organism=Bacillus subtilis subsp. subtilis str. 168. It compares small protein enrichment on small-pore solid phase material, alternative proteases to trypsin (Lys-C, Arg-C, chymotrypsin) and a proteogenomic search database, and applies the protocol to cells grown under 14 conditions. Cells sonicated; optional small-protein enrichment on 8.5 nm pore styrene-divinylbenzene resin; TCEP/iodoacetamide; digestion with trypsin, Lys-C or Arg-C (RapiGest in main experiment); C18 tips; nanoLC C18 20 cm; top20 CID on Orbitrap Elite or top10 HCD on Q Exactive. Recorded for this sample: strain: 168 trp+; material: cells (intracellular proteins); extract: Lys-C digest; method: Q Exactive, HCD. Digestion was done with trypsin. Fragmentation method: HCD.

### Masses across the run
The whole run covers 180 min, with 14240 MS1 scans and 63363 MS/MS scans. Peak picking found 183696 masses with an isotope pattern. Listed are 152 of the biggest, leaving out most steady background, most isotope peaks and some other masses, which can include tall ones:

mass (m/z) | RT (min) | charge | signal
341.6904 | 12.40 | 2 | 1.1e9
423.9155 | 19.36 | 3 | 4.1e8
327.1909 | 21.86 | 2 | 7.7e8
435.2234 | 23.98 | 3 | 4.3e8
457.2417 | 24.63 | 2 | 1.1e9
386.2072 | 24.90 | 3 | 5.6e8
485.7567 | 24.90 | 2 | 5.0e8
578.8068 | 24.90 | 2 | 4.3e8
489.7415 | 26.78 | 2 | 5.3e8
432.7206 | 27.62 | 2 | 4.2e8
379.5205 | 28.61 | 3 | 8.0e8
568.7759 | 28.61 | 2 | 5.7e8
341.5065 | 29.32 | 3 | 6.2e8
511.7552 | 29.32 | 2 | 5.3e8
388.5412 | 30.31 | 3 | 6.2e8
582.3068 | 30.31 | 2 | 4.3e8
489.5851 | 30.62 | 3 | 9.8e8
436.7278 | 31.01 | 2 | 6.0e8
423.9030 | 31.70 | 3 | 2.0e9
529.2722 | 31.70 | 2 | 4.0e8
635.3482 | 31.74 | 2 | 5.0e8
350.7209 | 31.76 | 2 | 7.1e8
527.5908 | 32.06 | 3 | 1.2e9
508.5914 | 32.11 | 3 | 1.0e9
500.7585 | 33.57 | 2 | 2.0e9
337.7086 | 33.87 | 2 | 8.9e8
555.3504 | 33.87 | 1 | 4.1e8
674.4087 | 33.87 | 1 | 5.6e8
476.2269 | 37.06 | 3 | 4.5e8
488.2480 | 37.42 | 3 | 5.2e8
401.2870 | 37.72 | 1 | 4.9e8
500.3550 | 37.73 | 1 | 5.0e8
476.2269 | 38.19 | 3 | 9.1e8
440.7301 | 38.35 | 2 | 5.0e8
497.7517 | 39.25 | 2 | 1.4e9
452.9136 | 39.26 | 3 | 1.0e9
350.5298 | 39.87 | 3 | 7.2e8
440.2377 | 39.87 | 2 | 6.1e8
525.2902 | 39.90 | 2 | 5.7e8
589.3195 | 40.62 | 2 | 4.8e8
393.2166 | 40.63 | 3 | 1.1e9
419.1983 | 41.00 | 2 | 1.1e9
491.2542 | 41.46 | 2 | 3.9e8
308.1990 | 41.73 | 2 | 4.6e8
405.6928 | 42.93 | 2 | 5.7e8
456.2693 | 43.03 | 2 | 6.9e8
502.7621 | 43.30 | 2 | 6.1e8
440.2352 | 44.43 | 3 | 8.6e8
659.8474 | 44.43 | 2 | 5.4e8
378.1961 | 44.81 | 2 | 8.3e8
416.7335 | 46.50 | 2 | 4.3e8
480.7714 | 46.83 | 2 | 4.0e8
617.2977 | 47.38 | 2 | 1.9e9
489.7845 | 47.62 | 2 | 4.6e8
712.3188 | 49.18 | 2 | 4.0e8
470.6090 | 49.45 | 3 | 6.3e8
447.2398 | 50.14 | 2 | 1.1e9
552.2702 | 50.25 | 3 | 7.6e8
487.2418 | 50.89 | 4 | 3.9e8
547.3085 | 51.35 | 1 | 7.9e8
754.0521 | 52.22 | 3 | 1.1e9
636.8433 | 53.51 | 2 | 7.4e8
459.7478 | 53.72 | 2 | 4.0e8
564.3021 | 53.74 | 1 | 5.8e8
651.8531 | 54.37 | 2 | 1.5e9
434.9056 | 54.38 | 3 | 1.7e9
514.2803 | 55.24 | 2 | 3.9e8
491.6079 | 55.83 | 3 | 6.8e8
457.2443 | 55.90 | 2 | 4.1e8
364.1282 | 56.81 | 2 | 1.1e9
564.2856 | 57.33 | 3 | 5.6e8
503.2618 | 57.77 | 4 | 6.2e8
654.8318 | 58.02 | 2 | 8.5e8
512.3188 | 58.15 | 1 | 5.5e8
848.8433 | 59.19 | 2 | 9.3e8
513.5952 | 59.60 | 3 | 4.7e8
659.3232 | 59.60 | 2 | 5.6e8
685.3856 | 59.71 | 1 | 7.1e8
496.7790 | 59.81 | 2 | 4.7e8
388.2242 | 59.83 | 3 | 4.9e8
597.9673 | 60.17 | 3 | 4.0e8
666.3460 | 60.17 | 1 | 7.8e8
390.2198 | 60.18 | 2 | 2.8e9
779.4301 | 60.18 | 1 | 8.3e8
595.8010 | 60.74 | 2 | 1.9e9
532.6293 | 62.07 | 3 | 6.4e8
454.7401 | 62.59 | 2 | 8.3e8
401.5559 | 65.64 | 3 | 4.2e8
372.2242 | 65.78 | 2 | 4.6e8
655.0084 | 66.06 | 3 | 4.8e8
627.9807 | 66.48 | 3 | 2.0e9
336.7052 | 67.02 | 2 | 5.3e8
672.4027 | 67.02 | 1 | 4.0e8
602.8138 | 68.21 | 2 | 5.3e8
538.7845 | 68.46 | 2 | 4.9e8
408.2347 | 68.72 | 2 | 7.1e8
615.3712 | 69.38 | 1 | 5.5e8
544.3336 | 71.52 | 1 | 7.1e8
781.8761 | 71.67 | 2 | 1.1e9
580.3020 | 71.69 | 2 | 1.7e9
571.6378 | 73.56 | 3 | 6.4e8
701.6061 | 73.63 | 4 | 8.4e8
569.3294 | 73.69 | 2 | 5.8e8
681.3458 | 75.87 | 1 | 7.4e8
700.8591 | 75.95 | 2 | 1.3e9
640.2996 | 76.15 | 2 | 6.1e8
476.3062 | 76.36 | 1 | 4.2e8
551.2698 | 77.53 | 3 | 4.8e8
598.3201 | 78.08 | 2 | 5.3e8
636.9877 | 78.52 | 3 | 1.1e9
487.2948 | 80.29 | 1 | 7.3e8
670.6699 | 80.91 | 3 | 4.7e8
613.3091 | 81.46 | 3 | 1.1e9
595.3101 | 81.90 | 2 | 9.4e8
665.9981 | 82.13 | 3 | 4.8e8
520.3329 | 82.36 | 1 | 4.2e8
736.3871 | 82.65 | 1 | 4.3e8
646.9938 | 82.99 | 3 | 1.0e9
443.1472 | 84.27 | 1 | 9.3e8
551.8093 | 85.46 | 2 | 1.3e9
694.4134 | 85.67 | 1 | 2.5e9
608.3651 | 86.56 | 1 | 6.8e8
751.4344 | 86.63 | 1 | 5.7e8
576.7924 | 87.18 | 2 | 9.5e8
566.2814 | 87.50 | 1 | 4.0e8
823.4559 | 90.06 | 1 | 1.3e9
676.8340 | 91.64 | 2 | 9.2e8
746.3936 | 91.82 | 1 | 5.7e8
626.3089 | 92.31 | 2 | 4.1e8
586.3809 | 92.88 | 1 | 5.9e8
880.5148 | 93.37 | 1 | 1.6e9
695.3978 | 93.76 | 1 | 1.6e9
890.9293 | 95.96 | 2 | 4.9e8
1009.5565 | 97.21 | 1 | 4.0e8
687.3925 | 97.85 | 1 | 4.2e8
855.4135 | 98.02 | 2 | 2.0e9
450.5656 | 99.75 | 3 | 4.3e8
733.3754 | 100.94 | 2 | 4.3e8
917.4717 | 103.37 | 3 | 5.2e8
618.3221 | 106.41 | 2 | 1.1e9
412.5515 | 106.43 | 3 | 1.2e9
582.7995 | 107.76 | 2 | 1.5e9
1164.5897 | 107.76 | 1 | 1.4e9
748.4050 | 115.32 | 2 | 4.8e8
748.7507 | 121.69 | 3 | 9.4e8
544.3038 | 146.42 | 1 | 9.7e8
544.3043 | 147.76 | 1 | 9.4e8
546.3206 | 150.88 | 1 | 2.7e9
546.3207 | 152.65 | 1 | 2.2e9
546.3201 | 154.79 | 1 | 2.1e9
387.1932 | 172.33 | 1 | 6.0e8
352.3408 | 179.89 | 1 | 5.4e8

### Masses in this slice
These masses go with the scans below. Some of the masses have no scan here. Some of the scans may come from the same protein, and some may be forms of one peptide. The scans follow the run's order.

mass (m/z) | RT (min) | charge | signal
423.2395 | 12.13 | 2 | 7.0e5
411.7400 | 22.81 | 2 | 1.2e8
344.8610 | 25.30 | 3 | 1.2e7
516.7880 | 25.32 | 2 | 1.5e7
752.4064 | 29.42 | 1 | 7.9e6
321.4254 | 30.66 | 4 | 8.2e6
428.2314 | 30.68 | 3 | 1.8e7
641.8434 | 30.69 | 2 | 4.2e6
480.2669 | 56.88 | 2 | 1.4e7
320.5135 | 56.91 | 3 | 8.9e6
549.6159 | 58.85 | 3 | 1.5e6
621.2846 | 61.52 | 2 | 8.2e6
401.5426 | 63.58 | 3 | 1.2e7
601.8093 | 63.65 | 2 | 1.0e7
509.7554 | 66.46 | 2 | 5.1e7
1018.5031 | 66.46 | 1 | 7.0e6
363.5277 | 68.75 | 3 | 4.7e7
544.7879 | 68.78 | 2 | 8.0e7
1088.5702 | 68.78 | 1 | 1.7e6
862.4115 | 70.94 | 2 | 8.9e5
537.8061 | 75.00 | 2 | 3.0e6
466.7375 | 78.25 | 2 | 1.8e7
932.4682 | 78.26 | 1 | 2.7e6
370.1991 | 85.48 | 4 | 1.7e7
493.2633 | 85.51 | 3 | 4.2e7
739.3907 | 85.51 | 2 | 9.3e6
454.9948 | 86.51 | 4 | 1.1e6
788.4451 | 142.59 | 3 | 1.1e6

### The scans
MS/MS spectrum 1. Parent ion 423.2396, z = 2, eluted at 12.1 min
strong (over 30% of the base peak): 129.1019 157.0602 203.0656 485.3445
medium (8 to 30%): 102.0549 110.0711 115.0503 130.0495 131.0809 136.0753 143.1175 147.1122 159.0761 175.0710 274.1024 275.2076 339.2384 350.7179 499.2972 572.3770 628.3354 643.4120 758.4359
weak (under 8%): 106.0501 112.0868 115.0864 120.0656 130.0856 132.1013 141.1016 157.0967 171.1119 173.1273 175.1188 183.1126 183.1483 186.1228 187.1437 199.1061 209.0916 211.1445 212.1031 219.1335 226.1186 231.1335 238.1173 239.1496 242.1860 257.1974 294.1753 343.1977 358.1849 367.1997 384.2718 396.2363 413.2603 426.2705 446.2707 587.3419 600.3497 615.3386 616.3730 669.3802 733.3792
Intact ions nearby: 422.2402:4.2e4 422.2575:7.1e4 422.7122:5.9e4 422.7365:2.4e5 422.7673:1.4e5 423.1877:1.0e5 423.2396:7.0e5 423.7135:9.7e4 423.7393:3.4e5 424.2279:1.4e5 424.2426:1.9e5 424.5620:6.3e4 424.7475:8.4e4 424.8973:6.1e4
Matched peaks: 147.11 = y1; 275.21 = y2; 485.34 = y4; 572.38 = y5; 643.41 = y6; 758.44 = y7; 203.07 = b2; 274.10 = b3; 129.10 = y1-H2O; 130.09 = y1-NH3; 257.20 = y2-H2O; 175.07 = a2; 339.24 = int(PLK); 426.27 = int(SPLK)
Likeliest peptide: SDASPLKK (very strong, 99%)

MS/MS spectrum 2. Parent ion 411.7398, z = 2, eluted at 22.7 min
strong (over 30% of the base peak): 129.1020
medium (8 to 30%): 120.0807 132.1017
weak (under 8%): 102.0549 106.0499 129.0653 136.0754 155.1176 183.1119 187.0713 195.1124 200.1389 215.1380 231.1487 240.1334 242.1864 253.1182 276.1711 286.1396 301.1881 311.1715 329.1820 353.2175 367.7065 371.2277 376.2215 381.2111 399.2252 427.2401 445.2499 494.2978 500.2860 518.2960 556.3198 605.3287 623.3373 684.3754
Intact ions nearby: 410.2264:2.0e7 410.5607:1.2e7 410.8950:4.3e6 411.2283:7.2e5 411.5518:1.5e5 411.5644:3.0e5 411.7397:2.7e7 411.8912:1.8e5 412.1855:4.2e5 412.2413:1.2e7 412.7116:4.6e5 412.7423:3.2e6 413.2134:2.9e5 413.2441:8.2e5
Matched peaks: no ion series assigned
Likeliest peptide: no confident match

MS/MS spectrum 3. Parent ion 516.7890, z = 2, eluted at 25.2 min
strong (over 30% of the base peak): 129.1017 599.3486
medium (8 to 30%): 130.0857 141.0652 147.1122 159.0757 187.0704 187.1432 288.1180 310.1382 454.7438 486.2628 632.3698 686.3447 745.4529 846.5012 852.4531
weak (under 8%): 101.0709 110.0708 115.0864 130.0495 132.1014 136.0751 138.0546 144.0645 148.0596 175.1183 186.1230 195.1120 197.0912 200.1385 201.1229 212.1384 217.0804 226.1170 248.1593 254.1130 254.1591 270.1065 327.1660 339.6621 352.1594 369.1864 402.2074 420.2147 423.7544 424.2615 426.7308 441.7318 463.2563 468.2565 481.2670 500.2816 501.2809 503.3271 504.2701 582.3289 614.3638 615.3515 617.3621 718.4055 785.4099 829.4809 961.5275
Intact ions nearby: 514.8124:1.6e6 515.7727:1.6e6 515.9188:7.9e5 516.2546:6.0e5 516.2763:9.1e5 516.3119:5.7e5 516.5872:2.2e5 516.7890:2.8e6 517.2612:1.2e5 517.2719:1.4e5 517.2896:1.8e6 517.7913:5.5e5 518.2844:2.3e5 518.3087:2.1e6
Matched peaks: 147.11 = y1; 248.16 = y2; 503.33 = y4; 632.37 = y5; 745.45 = y6; 846.50 = y7; 423.75 = y7^2+; 961.53 = y8; 481.27 = y8^2+; 187.07 = b2; 288.12 = b3; 686.34 = b6; 785.41 = b7; 129.10 = y1-H2O; 130.09 = y1-NH3; 614.36 = y5-H2O; 829.48 = y7-NH3; 270.11 = b3-H2O; 159.08 = a2; 486.26 = int(ERVT); 500.28 = int(TLER)
Likeliest peptide: ADTLERVTK (very strong, 99%)

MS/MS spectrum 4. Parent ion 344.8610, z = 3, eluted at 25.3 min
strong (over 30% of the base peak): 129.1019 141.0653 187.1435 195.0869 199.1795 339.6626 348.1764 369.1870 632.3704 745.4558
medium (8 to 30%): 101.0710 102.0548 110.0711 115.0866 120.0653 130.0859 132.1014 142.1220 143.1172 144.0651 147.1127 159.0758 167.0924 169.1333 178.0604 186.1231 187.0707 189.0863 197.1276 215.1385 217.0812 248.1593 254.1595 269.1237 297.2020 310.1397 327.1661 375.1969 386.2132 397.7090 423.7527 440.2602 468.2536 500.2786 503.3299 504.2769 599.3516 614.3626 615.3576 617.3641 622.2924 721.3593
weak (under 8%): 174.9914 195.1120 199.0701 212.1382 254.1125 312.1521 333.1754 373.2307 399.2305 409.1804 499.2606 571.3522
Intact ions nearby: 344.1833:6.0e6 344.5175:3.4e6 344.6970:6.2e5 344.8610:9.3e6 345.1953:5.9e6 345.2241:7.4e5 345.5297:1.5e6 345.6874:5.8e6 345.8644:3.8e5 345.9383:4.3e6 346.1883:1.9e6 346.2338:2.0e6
Same neutral mass as scan 3, at another charge and at about the same time. The peaks in common include scan 3's b2, y1, y2, y4, y5, y6 and y7^2+.
Matched peaks: 147.11 = y1; 248.16 = y2; 503.33 = y4; 632.37 = y5; 745.46 = y6; 373.23 = y6^2+; 423.75 = y7^2+; 187.07 = b2; 129.10 = y1-H2O; 130.09 = y1-NH3; 614.36 = y5-H2O; 159.08 = a2; 102.05 = E immonium
Likeliest peptide: ADTLERVTK (very strong, 99%)

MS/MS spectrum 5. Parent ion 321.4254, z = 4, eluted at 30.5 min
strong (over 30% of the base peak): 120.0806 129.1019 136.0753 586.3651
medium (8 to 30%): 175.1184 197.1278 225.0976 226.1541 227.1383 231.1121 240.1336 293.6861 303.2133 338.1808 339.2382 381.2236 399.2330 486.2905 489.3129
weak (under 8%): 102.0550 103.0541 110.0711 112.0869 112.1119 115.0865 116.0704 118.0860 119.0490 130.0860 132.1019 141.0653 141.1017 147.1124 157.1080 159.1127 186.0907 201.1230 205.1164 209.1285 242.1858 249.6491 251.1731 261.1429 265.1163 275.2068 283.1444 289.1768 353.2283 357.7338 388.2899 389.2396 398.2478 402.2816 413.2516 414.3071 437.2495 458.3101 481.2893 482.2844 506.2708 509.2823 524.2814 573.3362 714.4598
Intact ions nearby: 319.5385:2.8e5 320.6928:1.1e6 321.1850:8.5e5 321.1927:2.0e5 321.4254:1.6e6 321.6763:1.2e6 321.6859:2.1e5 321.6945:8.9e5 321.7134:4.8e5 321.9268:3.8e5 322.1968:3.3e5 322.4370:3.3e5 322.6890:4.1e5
Matched peaks: 175.12 = y1; 303.21 = y2; 402.28 = y3; 489.31 = y4; 586.37 = y5; 293.69 = y5^2+; 714.46 = y6; 357.73 = y6^2+; 157.11 = y1-H2O; 413.25 = y7-H2O^2+; 102.06 = a1; 112.09 = R-NH3 immonium; 120.08 = F immonium; 136.08 = Y immonium
Likeliest peptide: EFYEKPSVKR (very strong, 99%)

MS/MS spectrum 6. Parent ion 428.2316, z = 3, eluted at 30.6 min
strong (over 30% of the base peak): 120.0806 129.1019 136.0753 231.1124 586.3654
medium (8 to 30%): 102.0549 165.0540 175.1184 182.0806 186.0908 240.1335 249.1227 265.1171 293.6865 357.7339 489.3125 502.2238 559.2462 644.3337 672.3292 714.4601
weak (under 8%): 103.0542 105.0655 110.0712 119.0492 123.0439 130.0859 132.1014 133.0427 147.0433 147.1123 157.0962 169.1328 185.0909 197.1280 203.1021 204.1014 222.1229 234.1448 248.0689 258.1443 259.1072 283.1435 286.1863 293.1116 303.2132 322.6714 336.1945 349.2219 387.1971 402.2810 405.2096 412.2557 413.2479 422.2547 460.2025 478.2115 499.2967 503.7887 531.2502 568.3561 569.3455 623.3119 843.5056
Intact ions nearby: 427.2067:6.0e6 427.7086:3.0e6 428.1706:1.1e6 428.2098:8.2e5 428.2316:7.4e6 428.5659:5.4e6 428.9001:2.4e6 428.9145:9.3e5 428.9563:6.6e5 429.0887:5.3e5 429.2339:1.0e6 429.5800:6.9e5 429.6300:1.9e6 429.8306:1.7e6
The same neutral mass as scan 5, in a different charge state and at about the same time. The peaks in common include scan 5's y1, y2, y3, y4, y5, y5^2+, y6 and y6^2+.
Matched peaks: 175.12 = y1; 303.21 = y2; 402.28 = y3; 489.31 = y4; 586.37 = y5; 293.69 = y5^2+; 714.46 = y6; 357.73 = y6^2+; 843.51 = y7; 422.25 = y7^2+; 503.79 = y8^2+; 336.19 = y8^3+; 286.19 = y2-NH3; 568.36 = y5-H2O; 349.22 = y6-NH3^2+; 413.25 = y7-H2O^2+; 259.11 = b2-H2O; 102.05 = a1; 249.12 = a2; 157.10 = int(PS-CO); 185.09 = int(PS); 240.13 = int(EK-H2O); 258.14 = int(EK); 265.12 = int(YE-CO); 293.11 = int(YE); 412.26 = int(KPSV); 120.08 = F immonium; 136.08 = Y immonium
Likeliest peptide: EFYEKPSVKR (very strong, 99%)

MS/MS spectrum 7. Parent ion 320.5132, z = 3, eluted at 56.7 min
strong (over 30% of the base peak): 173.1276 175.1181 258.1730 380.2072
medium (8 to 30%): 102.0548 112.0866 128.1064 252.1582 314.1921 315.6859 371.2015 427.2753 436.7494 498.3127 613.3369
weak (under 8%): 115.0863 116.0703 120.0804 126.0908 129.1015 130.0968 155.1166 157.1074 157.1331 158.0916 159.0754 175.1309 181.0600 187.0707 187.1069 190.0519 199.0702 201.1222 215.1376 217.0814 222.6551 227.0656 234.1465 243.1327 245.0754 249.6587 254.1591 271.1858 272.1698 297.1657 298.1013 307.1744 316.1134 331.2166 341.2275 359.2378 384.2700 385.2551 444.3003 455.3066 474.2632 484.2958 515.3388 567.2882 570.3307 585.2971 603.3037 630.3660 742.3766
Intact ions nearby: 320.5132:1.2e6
Matched peaks: 175.12 = y1; 331.22 = y2; 444.30 = y3; 222.66 = y3^2+; 515.34 = y4; 258.17 = y4^2+; 630.37 = y5; 315.69 = y5^2+; 380.21 = y6^2+; 436.75 = y7^2+; 201.12 = b2; 157.11 = y1-H2O; 158.09 = y1-NH3; 314.19 = y2-NH3; 427.28 = y3-NH3; 498.31 = y4-NH3; 249.66 = y4-NH3^2+; 613.34 = y5-NH3; 307.17 = y5-NH3^2+; 742.38 = y6-NH3; 371.20 = y6-H2O^2+; 173.13 = a2; 159.08 = int(DA-CO); 187.07 = int(DA); 215.14 = int(LE-CO); 217.08 = int(ED-CO); 227.07 = int(ED-H2O); 243.13 = int(LE); 245.08 = int(ED); 298.10 = int(EDA-H2O); 316.11 = int(EDA); 341.23 = int(ALR); 102.05 = E immonium; 112.09 = R-NH3 immonium
Likeliest peptide: SLEDALRR (very strong, 99%)

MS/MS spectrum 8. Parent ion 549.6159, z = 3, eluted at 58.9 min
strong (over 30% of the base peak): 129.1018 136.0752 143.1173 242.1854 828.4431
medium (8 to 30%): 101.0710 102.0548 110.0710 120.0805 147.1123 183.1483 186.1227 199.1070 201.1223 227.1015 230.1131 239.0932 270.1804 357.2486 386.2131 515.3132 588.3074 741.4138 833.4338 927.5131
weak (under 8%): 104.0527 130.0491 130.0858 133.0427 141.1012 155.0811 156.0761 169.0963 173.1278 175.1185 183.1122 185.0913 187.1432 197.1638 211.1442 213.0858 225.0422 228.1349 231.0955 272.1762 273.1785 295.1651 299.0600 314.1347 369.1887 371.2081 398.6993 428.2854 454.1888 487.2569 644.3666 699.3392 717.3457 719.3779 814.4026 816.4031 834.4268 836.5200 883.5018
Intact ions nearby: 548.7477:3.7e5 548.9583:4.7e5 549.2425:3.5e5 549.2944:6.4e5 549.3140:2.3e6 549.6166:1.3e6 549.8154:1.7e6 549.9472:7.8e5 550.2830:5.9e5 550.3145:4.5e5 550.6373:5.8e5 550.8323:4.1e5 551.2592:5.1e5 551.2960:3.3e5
Matched peaks: 175.12 = y1; 386.21 = y4; 487.26 = y5; 588.31 = y6; 717.35 = y7; 814.40 = y8; 719.38 = b7; 833.43 = b8; 369.19 = y4-NH3; 699.34 = y7-H2O; 398.70 = y8-H2O^2+; 211.14 = b2-NH3; 644.37 = b6-H2O; 816.40 = b8-NH3; 102.05 = E immonium; 104.05 = M immonium; 120.08 = F immonium
Likeliest peptide: KVGVMFGNPETTPGGR (strong, 90%)

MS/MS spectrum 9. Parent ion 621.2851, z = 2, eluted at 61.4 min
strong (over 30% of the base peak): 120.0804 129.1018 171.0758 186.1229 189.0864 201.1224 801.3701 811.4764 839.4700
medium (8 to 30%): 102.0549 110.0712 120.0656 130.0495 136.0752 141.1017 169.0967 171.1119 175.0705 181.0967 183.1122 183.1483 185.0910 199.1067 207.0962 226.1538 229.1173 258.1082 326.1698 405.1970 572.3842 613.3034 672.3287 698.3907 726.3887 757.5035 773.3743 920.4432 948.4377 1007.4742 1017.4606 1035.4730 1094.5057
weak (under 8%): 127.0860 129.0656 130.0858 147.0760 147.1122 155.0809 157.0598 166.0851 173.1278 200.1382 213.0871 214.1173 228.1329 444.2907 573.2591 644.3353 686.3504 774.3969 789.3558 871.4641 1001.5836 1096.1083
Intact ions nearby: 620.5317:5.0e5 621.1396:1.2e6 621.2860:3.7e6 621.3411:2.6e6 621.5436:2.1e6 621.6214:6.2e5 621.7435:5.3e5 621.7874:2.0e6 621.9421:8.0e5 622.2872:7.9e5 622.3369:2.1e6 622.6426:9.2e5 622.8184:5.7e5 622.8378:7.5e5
Matched peaks: 120.07 = y1; 207.10 = y2; 229.12 = b2; 672.33 = b6; 801.37 = b7; 948.44 = b8; 1035.47 = b9; 102.05 = y1-H2O; 189.09 = y2-H2O; 1017.46 = b9-H2O; 201.12 = a2; 644.34 = a6; 773.37 = a7; 920.44 = a8; 1007.47 = a9; 120.08 = F immonium
Likeliest peptide: DLARSEEFSST (very strong, 99%)

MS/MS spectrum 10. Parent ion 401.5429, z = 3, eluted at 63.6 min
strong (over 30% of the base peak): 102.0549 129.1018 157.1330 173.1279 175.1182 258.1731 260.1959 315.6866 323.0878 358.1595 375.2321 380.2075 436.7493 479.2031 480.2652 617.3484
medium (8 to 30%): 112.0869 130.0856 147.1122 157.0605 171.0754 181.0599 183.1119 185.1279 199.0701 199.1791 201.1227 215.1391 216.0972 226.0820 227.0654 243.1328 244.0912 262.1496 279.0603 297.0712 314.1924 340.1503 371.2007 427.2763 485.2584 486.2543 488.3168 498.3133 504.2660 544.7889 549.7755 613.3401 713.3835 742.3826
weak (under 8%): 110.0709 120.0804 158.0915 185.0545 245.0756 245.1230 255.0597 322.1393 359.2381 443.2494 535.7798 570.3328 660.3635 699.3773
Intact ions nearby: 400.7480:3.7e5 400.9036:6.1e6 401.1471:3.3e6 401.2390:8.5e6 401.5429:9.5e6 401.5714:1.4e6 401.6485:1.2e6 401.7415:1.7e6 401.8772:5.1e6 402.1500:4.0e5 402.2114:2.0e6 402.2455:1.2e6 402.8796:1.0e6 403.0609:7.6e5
Compared with scan 7, this peptide measures about 243.09 Da heavier. Recurring here: that scan's y1, y4^2+, y5^2+, y6^2+ and y7^2+.
Matched peaks: 175.12 = y1; 258.17 = y4^2+; 315.69 = y5^2+; 380.21 = y6^2+; 436.75 = y7^2+; 480.27 = y8^2+; 544.79 = y9^2+; 244.09 = b2; 158.09 = y1-NH3; 314.19 = y2-NH3; 427.28 = y3-NH3; 498.31 = y4-NH3; 613.34 = y5-NH3; 742.38 = y6-NH3; 371.20 = y6-H2O^2+; 535.78 = y9-H2O^2+; 226.08 = b2-H2O; 227.07 = b2-NH3; 216.10 = a2; 340.15 = int(LED-H2O); 358.16 = int(LED); 102.05 = E immonium; 112.09 = R-NH3 immonium
Likeliest peptide: NESLEDALRR (very strong, 99%)

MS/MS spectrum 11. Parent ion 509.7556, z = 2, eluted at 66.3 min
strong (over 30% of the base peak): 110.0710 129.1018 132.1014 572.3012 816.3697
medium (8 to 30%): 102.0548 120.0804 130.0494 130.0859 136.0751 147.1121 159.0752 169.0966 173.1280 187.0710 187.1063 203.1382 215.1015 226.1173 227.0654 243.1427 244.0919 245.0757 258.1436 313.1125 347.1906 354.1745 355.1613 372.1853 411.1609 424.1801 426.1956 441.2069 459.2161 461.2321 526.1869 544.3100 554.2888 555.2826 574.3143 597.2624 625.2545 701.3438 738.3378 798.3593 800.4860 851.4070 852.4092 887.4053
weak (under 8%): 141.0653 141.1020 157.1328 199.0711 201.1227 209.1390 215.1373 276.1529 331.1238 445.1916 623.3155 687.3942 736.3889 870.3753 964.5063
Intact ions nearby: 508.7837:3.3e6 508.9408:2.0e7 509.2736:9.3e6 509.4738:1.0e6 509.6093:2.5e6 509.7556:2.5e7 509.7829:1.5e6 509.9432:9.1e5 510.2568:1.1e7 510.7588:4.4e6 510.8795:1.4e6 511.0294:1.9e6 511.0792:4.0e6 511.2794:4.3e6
Matched peaks: 132.10 = y1; 203.14 = y2; 243.14 = b2; 372.19 = b3; 459.22 = b4; 572.30 = b5; 701.34 = b6; 816.37 = b7; 887.41 = b8; 226.12 = b2-NH3; 354.17 = b3-H2O; 355.16 = b3-NH3; 441.21 = b4-H2O; 554.29 = b5-H2O; 798.36 = b7-H2O; 870.38 = b8-NH3; 544.31 = a5; 313.11 = int(NES-H2O); 331.12 = int(NES); 445.19 = int(SLED); 102.05 = E immonium
Likeliest peptide: KNESLEDAL (very strong, 99%)

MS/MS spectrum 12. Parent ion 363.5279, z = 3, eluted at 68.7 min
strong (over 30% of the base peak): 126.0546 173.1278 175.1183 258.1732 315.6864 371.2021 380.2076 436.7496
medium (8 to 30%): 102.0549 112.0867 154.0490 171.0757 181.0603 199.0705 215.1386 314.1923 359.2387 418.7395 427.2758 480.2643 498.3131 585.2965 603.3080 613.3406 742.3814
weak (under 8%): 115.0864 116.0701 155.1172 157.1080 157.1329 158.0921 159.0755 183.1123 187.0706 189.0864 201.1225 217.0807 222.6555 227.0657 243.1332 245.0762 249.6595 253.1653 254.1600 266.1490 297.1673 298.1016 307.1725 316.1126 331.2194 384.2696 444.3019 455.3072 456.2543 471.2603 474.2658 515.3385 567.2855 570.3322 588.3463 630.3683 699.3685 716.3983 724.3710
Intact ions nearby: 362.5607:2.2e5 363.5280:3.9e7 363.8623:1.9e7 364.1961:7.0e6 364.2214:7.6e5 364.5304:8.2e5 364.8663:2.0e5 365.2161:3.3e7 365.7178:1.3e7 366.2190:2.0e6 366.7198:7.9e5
Compared with scan 10, this peptide measures about 114.04 Da lighter. Recurring here: scan 10's y1, y4^2+, y5^2+, y6^2+, y7^2+ and y8^2+.
Matched peaks: 175.12 = y1; 331.22 = y2; 444.30 = y3; 222.66 = y3^2+; 515.34 = y4; 258.17 = y4^2+; 630.37 = y5; 315.69 = y5^2+; 380.21 = y6^2+; 436.75 = y7^2+; 480.26 = y8^2+; 217.08 = b2; 157.11 = y1-H2O; 158.09 = y1-NH3; 314.19 = y2-NH3; 427.28 = y3-NH3; 498.31 = y4-NH3; 249.66 = y4-NH3^2+; 613.34 = y5-NH3; 307.17 = y5-NH3^2+; 742.38 = y6-NH3; 371.20 = y6-H2O^2+; 471.26 = y8-H2O^2+; 199.07 = b2-H2O; 102.05 = a1; 189.09 = a2; 159.08 = int(DA-CO); 173.13 = int(SL-CO); 183.11 = int(SL-H2O); 187.07 = int(DA); 201.12 = int(SL); 215.14 = int(LE-CO); 227.07 = int(ED-H2O); 243.13 = int(LE); 245.08 = int(ED); 298.10 = int(EDA-H2O); 316.11 = int(EDA); 456.25 = int(DALR); 112.09 = R-NH3 immonium
Likeliest peptide: ESLEDALRR (very strong, 99%)

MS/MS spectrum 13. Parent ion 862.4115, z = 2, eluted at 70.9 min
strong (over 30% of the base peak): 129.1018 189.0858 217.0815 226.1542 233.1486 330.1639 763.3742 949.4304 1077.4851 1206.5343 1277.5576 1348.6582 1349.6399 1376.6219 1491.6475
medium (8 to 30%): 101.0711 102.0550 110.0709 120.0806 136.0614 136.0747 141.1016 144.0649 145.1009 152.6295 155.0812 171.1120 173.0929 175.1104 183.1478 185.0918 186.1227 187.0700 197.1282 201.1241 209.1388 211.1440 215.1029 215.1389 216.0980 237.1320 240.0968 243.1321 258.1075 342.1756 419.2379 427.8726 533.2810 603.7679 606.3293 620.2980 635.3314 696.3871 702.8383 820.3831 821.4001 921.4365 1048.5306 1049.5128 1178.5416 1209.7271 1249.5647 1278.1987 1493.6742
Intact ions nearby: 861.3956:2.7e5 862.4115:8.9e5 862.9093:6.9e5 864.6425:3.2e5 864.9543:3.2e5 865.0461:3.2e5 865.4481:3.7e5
Matched peaks: 233.15 = y2; 419.24 = b3; 533.28 = b4; 763.37 = b6; 820.38 = b7; 949.43 = b8; 1077.49 = b9; 1206.53 = b10; 603.77 = b10^2+; 1277.56 = b11; 1376.62 = b12; 1491.65 = b13; 215.14 = y2-H2O; 330.16 = y3-H2O; 921.44 = a8; 1178.54 = a10; 1249.56 = a11; 171.11 = int(AV); 187.07 = int(EG); 189.09 = int(DT-CO); 215.10 = int(VD); 216.10 = int(NT); 217.08 = int(DT); 240.10 = int(EQ-H2O); 258.11 = int(EQ); 101.07 = Q immonium; 102.06 = E immonium; 136.07 = Y immonium
Likeliest peptide: RYVNTEGEQEAVDTL (very strong, 99%)

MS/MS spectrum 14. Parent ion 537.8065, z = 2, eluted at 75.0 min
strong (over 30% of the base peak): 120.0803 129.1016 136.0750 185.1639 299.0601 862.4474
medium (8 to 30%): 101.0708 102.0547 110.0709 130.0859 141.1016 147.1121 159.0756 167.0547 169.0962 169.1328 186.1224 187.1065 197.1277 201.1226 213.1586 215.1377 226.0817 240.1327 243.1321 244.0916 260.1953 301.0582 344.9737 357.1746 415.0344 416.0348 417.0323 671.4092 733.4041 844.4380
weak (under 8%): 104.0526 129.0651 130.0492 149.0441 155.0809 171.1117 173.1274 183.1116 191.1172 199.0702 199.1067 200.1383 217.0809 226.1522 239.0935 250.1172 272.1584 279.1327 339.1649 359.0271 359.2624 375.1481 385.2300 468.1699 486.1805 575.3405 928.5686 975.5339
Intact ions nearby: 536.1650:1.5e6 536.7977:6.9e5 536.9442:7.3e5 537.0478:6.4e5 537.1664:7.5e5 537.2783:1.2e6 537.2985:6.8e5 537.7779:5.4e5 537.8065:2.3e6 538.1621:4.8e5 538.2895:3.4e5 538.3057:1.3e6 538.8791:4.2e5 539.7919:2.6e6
Matched peaks: 147.11 = y1; 260.20 = y2; 359.26 = y3; 575.34 = y5; 733.40 = y7; 862.45 = y8; 975.53 = y9; 213.16 = b2; 129.10 = y1-H2O; 130.09 = y1-NH3; 844.44 = y8-H2O; 185.16 = a2; 375.15 = int(SATD); 102.05 = E immonium
Likeliest peptide: VLESATDVLK (very strong, 99%)

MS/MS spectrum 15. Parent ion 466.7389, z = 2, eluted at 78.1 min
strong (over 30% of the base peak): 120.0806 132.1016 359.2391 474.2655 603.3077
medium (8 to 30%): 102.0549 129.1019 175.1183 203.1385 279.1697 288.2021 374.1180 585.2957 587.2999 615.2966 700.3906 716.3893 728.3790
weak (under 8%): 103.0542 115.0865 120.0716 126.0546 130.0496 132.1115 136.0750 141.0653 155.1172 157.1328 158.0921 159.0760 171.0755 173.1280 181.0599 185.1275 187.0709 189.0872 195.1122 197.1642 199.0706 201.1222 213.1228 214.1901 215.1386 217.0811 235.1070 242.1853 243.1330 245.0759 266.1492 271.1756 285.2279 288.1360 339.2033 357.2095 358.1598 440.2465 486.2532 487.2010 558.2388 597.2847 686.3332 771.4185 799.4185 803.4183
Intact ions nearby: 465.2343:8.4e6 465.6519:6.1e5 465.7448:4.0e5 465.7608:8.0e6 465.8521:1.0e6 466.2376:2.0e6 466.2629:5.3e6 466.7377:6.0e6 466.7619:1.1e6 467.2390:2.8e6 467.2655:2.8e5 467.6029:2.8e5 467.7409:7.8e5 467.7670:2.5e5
Against scan 12, the neutral mass is about 156.10 Da lighter. The peaks in common include that scan's b2 and y1. Shifted by that mass: that scan's y3 to 288.20 (y2 here), y4 to 359.24 (y3 here), y5 to 474.27 (y4 here).
Matched peaks: 175.12 = y1; 288.20 = y2; 359.24 = y3; 474.27 = y4; 603.31 = y5; 716.39 = y6; 803.42 = y7; 217.08 = b2; 158.09 = y1-NH3; 271.18 = y2-NH3; 585.30 = y5-H2O; 199.07 = b2-H2O; 102.05 = a1; 189.09 = a2; 358.16 = int(LED)
Likeliest peptide: ESLEDALR (very strong, 99%)

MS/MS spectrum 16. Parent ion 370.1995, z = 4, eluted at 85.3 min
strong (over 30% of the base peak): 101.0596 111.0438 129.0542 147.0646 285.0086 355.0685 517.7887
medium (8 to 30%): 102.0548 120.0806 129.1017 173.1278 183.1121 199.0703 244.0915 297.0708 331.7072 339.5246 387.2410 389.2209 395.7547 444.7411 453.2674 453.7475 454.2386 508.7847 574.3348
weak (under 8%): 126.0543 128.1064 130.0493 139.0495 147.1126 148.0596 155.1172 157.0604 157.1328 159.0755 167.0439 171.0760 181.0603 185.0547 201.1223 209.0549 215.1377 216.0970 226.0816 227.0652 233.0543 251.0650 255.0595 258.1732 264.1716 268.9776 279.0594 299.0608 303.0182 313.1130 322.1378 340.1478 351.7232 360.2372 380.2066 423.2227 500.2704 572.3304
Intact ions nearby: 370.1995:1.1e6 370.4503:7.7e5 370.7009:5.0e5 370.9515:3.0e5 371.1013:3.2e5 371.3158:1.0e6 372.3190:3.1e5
Relative to scan 10, this peptide measures about 275.16 Da heavier. Recurring here: scan 10's b2. Shifted by that mass, divided by the ion's charge: that scan's y4^2+ to 395.75 (y6^2+ here), y5^2+ to 453.27 (y7^2+ here), y6^2+ to 517.79 (y8^2+ here), y7^2+ to 574.33 (y9^2+ here).
Matched peaks: 147.11 = y1; 360.24 = y5^2+; 395.75 = y6^2+; 264.17 = y6^3+; 453.27 = y7^2+; 517.79 = y8^2+; 574.33 = y9^2+; 244.09 = b2; 129.10 = y1-H2O; 351.72 = y5-NH3^2+; 387.24 = y6-NH3^2+; 508.78 = y8-H2O^2+; 226.08 = b2-H2O; 227.07 = b2-NH3; 313.11 = b3-H2O; 216.10 = a2; 102.05 = E immonium; 120.08 = F immonium
Likeliest peptide: NESLEDALRRFK (very strong, 99%)

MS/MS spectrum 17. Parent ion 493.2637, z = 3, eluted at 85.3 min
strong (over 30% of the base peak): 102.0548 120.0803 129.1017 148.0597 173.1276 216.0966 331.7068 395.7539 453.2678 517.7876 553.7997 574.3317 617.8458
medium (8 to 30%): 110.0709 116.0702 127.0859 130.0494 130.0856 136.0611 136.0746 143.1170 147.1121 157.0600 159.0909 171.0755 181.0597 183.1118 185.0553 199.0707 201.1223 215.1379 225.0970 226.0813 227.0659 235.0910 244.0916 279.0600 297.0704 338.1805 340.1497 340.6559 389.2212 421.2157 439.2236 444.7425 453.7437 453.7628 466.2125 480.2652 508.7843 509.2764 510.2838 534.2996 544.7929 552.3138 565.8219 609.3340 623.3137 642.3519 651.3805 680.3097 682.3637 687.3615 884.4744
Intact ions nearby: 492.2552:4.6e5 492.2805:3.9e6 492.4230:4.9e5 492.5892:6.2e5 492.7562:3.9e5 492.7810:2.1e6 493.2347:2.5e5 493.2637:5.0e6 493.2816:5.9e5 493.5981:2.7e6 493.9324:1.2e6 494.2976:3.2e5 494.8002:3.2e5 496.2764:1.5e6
The same neutral mass as scan 16, in a different charge state and at about the same time. Shared peaks include scan 16's b2, y1, y6^2+, y7^2+, y8^2+ and y9^2+.
Matched peaks: 147.11 = y1; 395.75 = y6^2+; 453.27 = y7^2+; 517.79 = y8^2+; 574.33 = y9^2+; 617.85 = y10^2+; 682.36 = y11^2+; 244.09 = b2; 129.10 = y1-H2O; 130.09 = y1-NH3; 508.78 = y8-H2O^2+; 509.28 = y8-NH3^2+; 565.82 = y9-NH3^2+; 609.33 = y10-NH3^2+; 226.08 = b2-H2O; 227.07 = b2-NH3; 216.10 = a2; 102.05 = E immonium; 120.08 = F immonium
Likeliest peptide: NESLEDALRRFK (very strong, 99%)

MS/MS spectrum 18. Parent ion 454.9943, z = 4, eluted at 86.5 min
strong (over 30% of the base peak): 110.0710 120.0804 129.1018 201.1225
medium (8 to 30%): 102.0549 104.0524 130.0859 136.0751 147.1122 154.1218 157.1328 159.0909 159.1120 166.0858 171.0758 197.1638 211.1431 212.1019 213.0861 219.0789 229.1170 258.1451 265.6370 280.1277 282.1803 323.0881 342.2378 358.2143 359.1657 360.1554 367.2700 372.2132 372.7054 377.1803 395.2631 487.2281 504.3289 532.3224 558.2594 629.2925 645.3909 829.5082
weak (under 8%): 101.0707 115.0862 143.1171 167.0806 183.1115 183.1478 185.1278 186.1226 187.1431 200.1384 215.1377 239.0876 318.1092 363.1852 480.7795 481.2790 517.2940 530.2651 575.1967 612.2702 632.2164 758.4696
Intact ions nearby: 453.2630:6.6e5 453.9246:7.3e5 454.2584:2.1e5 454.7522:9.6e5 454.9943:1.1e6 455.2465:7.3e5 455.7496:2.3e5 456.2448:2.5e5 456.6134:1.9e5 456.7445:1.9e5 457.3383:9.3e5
Matched peaks: 147.11 = y1; 517.29 = y4; 645.39 = y5; 758.47 = y6; 829.51 = y7; 480.78 = y8^2+; 359.17 = b3; 487.23 = b4; 558.26 = b5; 629.29 = b6; 129.10 = y1-H2O; 130.09 = y1-NH3; 258.15 = y2-H2O; 372.21 = y3-NH3; 612.27 = b6-NH3; 363.19 = b7-NH3^2+; 530.27 = a5; 101.07 = Q immonium; 102.05 = E immonium; 104.05 = M immonium; 481.28 = y8^2+ isotope
Likeliest peptide: SDRQAALDMALKQIEK (very strong, 99%)

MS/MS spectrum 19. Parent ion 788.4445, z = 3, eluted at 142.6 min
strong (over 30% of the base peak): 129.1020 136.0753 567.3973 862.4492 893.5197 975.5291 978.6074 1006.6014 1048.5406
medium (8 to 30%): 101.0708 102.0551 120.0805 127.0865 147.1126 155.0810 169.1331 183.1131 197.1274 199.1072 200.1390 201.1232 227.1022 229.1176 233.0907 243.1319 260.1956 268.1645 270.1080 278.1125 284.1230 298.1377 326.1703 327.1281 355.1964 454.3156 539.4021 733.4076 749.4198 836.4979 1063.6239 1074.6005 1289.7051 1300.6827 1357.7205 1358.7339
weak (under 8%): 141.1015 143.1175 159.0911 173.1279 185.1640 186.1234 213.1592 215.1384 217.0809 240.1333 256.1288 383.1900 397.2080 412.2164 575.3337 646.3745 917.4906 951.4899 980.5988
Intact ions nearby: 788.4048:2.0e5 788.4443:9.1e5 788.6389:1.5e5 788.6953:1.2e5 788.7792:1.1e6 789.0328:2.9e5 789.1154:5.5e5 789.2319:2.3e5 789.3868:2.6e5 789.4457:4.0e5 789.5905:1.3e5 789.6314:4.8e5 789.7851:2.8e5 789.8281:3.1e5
Against scan 14, this peptide measures about 1288.71 Da heavier. The peaks in common include that scan's y1, y2, y5, y7, y8 and y9.
Matched peaks: 147.11 = y1; 260.20 = y2; 575.33 = y5; 646.37 = y6; 733.41 = y7; 862.45 = y8; 975.53 = y9; 1074.60 = y10; 1300.68 = y12; 1357.72 = y13; 454.32 = b4; 567.40 = b5; 836.50 = b8; 893.52 = b9; 1006.60 = b10; 1063.62 = b11; 1289.71 = b13; 129.10 = y1-H2O; 127.09 = b2-NH3^2+; 539.40 = a5; 978.61 = a10; 268.16 = int(LPG); 270.11 = int(PGD); 284.12 = int(GPE); 326.17 = int(PEV); 327.13 = int(PGDG); 383.19 = int(LPGD); 397.21 = int(IGPE); 102.06 = E immonium; 1358.73 = y13 isotope
Likeliest peptide: RIALLPGDGIGPEVLESATDVLK (very strong, 99%)

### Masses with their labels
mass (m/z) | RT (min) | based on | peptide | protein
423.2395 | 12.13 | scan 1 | SDASPLKK | leuB
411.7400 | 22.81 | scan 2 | unassigned | -
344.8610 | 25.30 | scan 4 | ADTLERVTK | acpA
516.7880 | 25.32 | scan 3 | ADTLERVTK | acpA
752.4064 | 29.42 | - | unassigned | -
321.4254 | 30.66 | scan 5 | EFYEKPSVKR | rpsU
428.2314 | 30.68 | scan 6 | EFYEKPSVKR | rpsU
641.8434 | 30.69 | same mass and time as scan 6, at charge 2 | EFYEKPSVKR | rpsU
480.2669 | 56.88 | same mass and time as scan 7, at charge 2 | SLEDALRR | rpsU
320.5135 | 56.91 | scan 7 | SLEDALRR | rpsU
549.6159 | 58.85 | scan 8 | KVGVMFGNPETTPGGR | recA
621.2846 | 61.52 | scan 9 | DLARSEEFSST | leuB
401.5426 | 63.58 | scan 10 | NESLEDALRR | rpsU
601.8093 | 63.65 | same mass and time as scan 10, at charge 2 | NESLEDALRR | rpsU
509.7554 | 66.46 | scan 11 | KNESLEDAL | rpsU
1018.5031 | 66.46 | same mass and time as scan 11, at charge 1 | KNESLEDAL | rpsU
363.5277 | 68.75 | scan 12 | ESLEDALRR | rpsU
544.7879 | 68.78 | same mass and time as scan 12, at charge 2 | ESLEDALRR | rpsU
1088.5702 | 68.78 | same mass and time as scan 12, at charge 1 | ESLEDALRR | rpsU
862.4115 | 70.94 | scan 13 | RYVNTEGEQEAVDTL | leuB
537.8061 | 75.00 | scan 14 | VLESATDVLK | leuB
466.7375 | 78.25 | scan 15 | ESLEDALR | rpsU
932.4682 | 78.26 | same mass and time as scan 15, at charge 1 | ESLEDALR | rpsU
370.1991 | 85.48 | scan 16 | NESLEDALRRFK | rpsU
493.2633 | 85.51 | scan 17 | NESLEDALRRFK | rpsU
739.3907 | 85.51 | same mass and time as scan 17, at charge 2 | NESLEDALRRFK | rpsU
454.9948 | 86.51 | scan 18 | SDRQAALDMALKQIEK | recA
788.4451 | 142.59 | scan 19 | RIALLPGDGIGPEVLESATDVLK | leuB

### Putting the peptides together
- Scans 1, 9, 13, 14 and 19: 5 peptides of 3-isopropylmalate dehydrogenase (leuB, P05645). These scans cover residues 4-26, 115-122, 148-162 and 335-345 of its 365 residues.
- Scans 5, 6, 7, 10, 11, 12, 15, 16 and 17: 7 peptides of Small ribosomal subunit protein bS21 (rpsU, P21478). These scans cover residues 8-20 and 36-45 of its 57 residues.
- Scans 8 and 18: 2 peptides of Protein RecA (recA, P16971). These scans cover residues 2-17 and 196-211 of its 348 residues.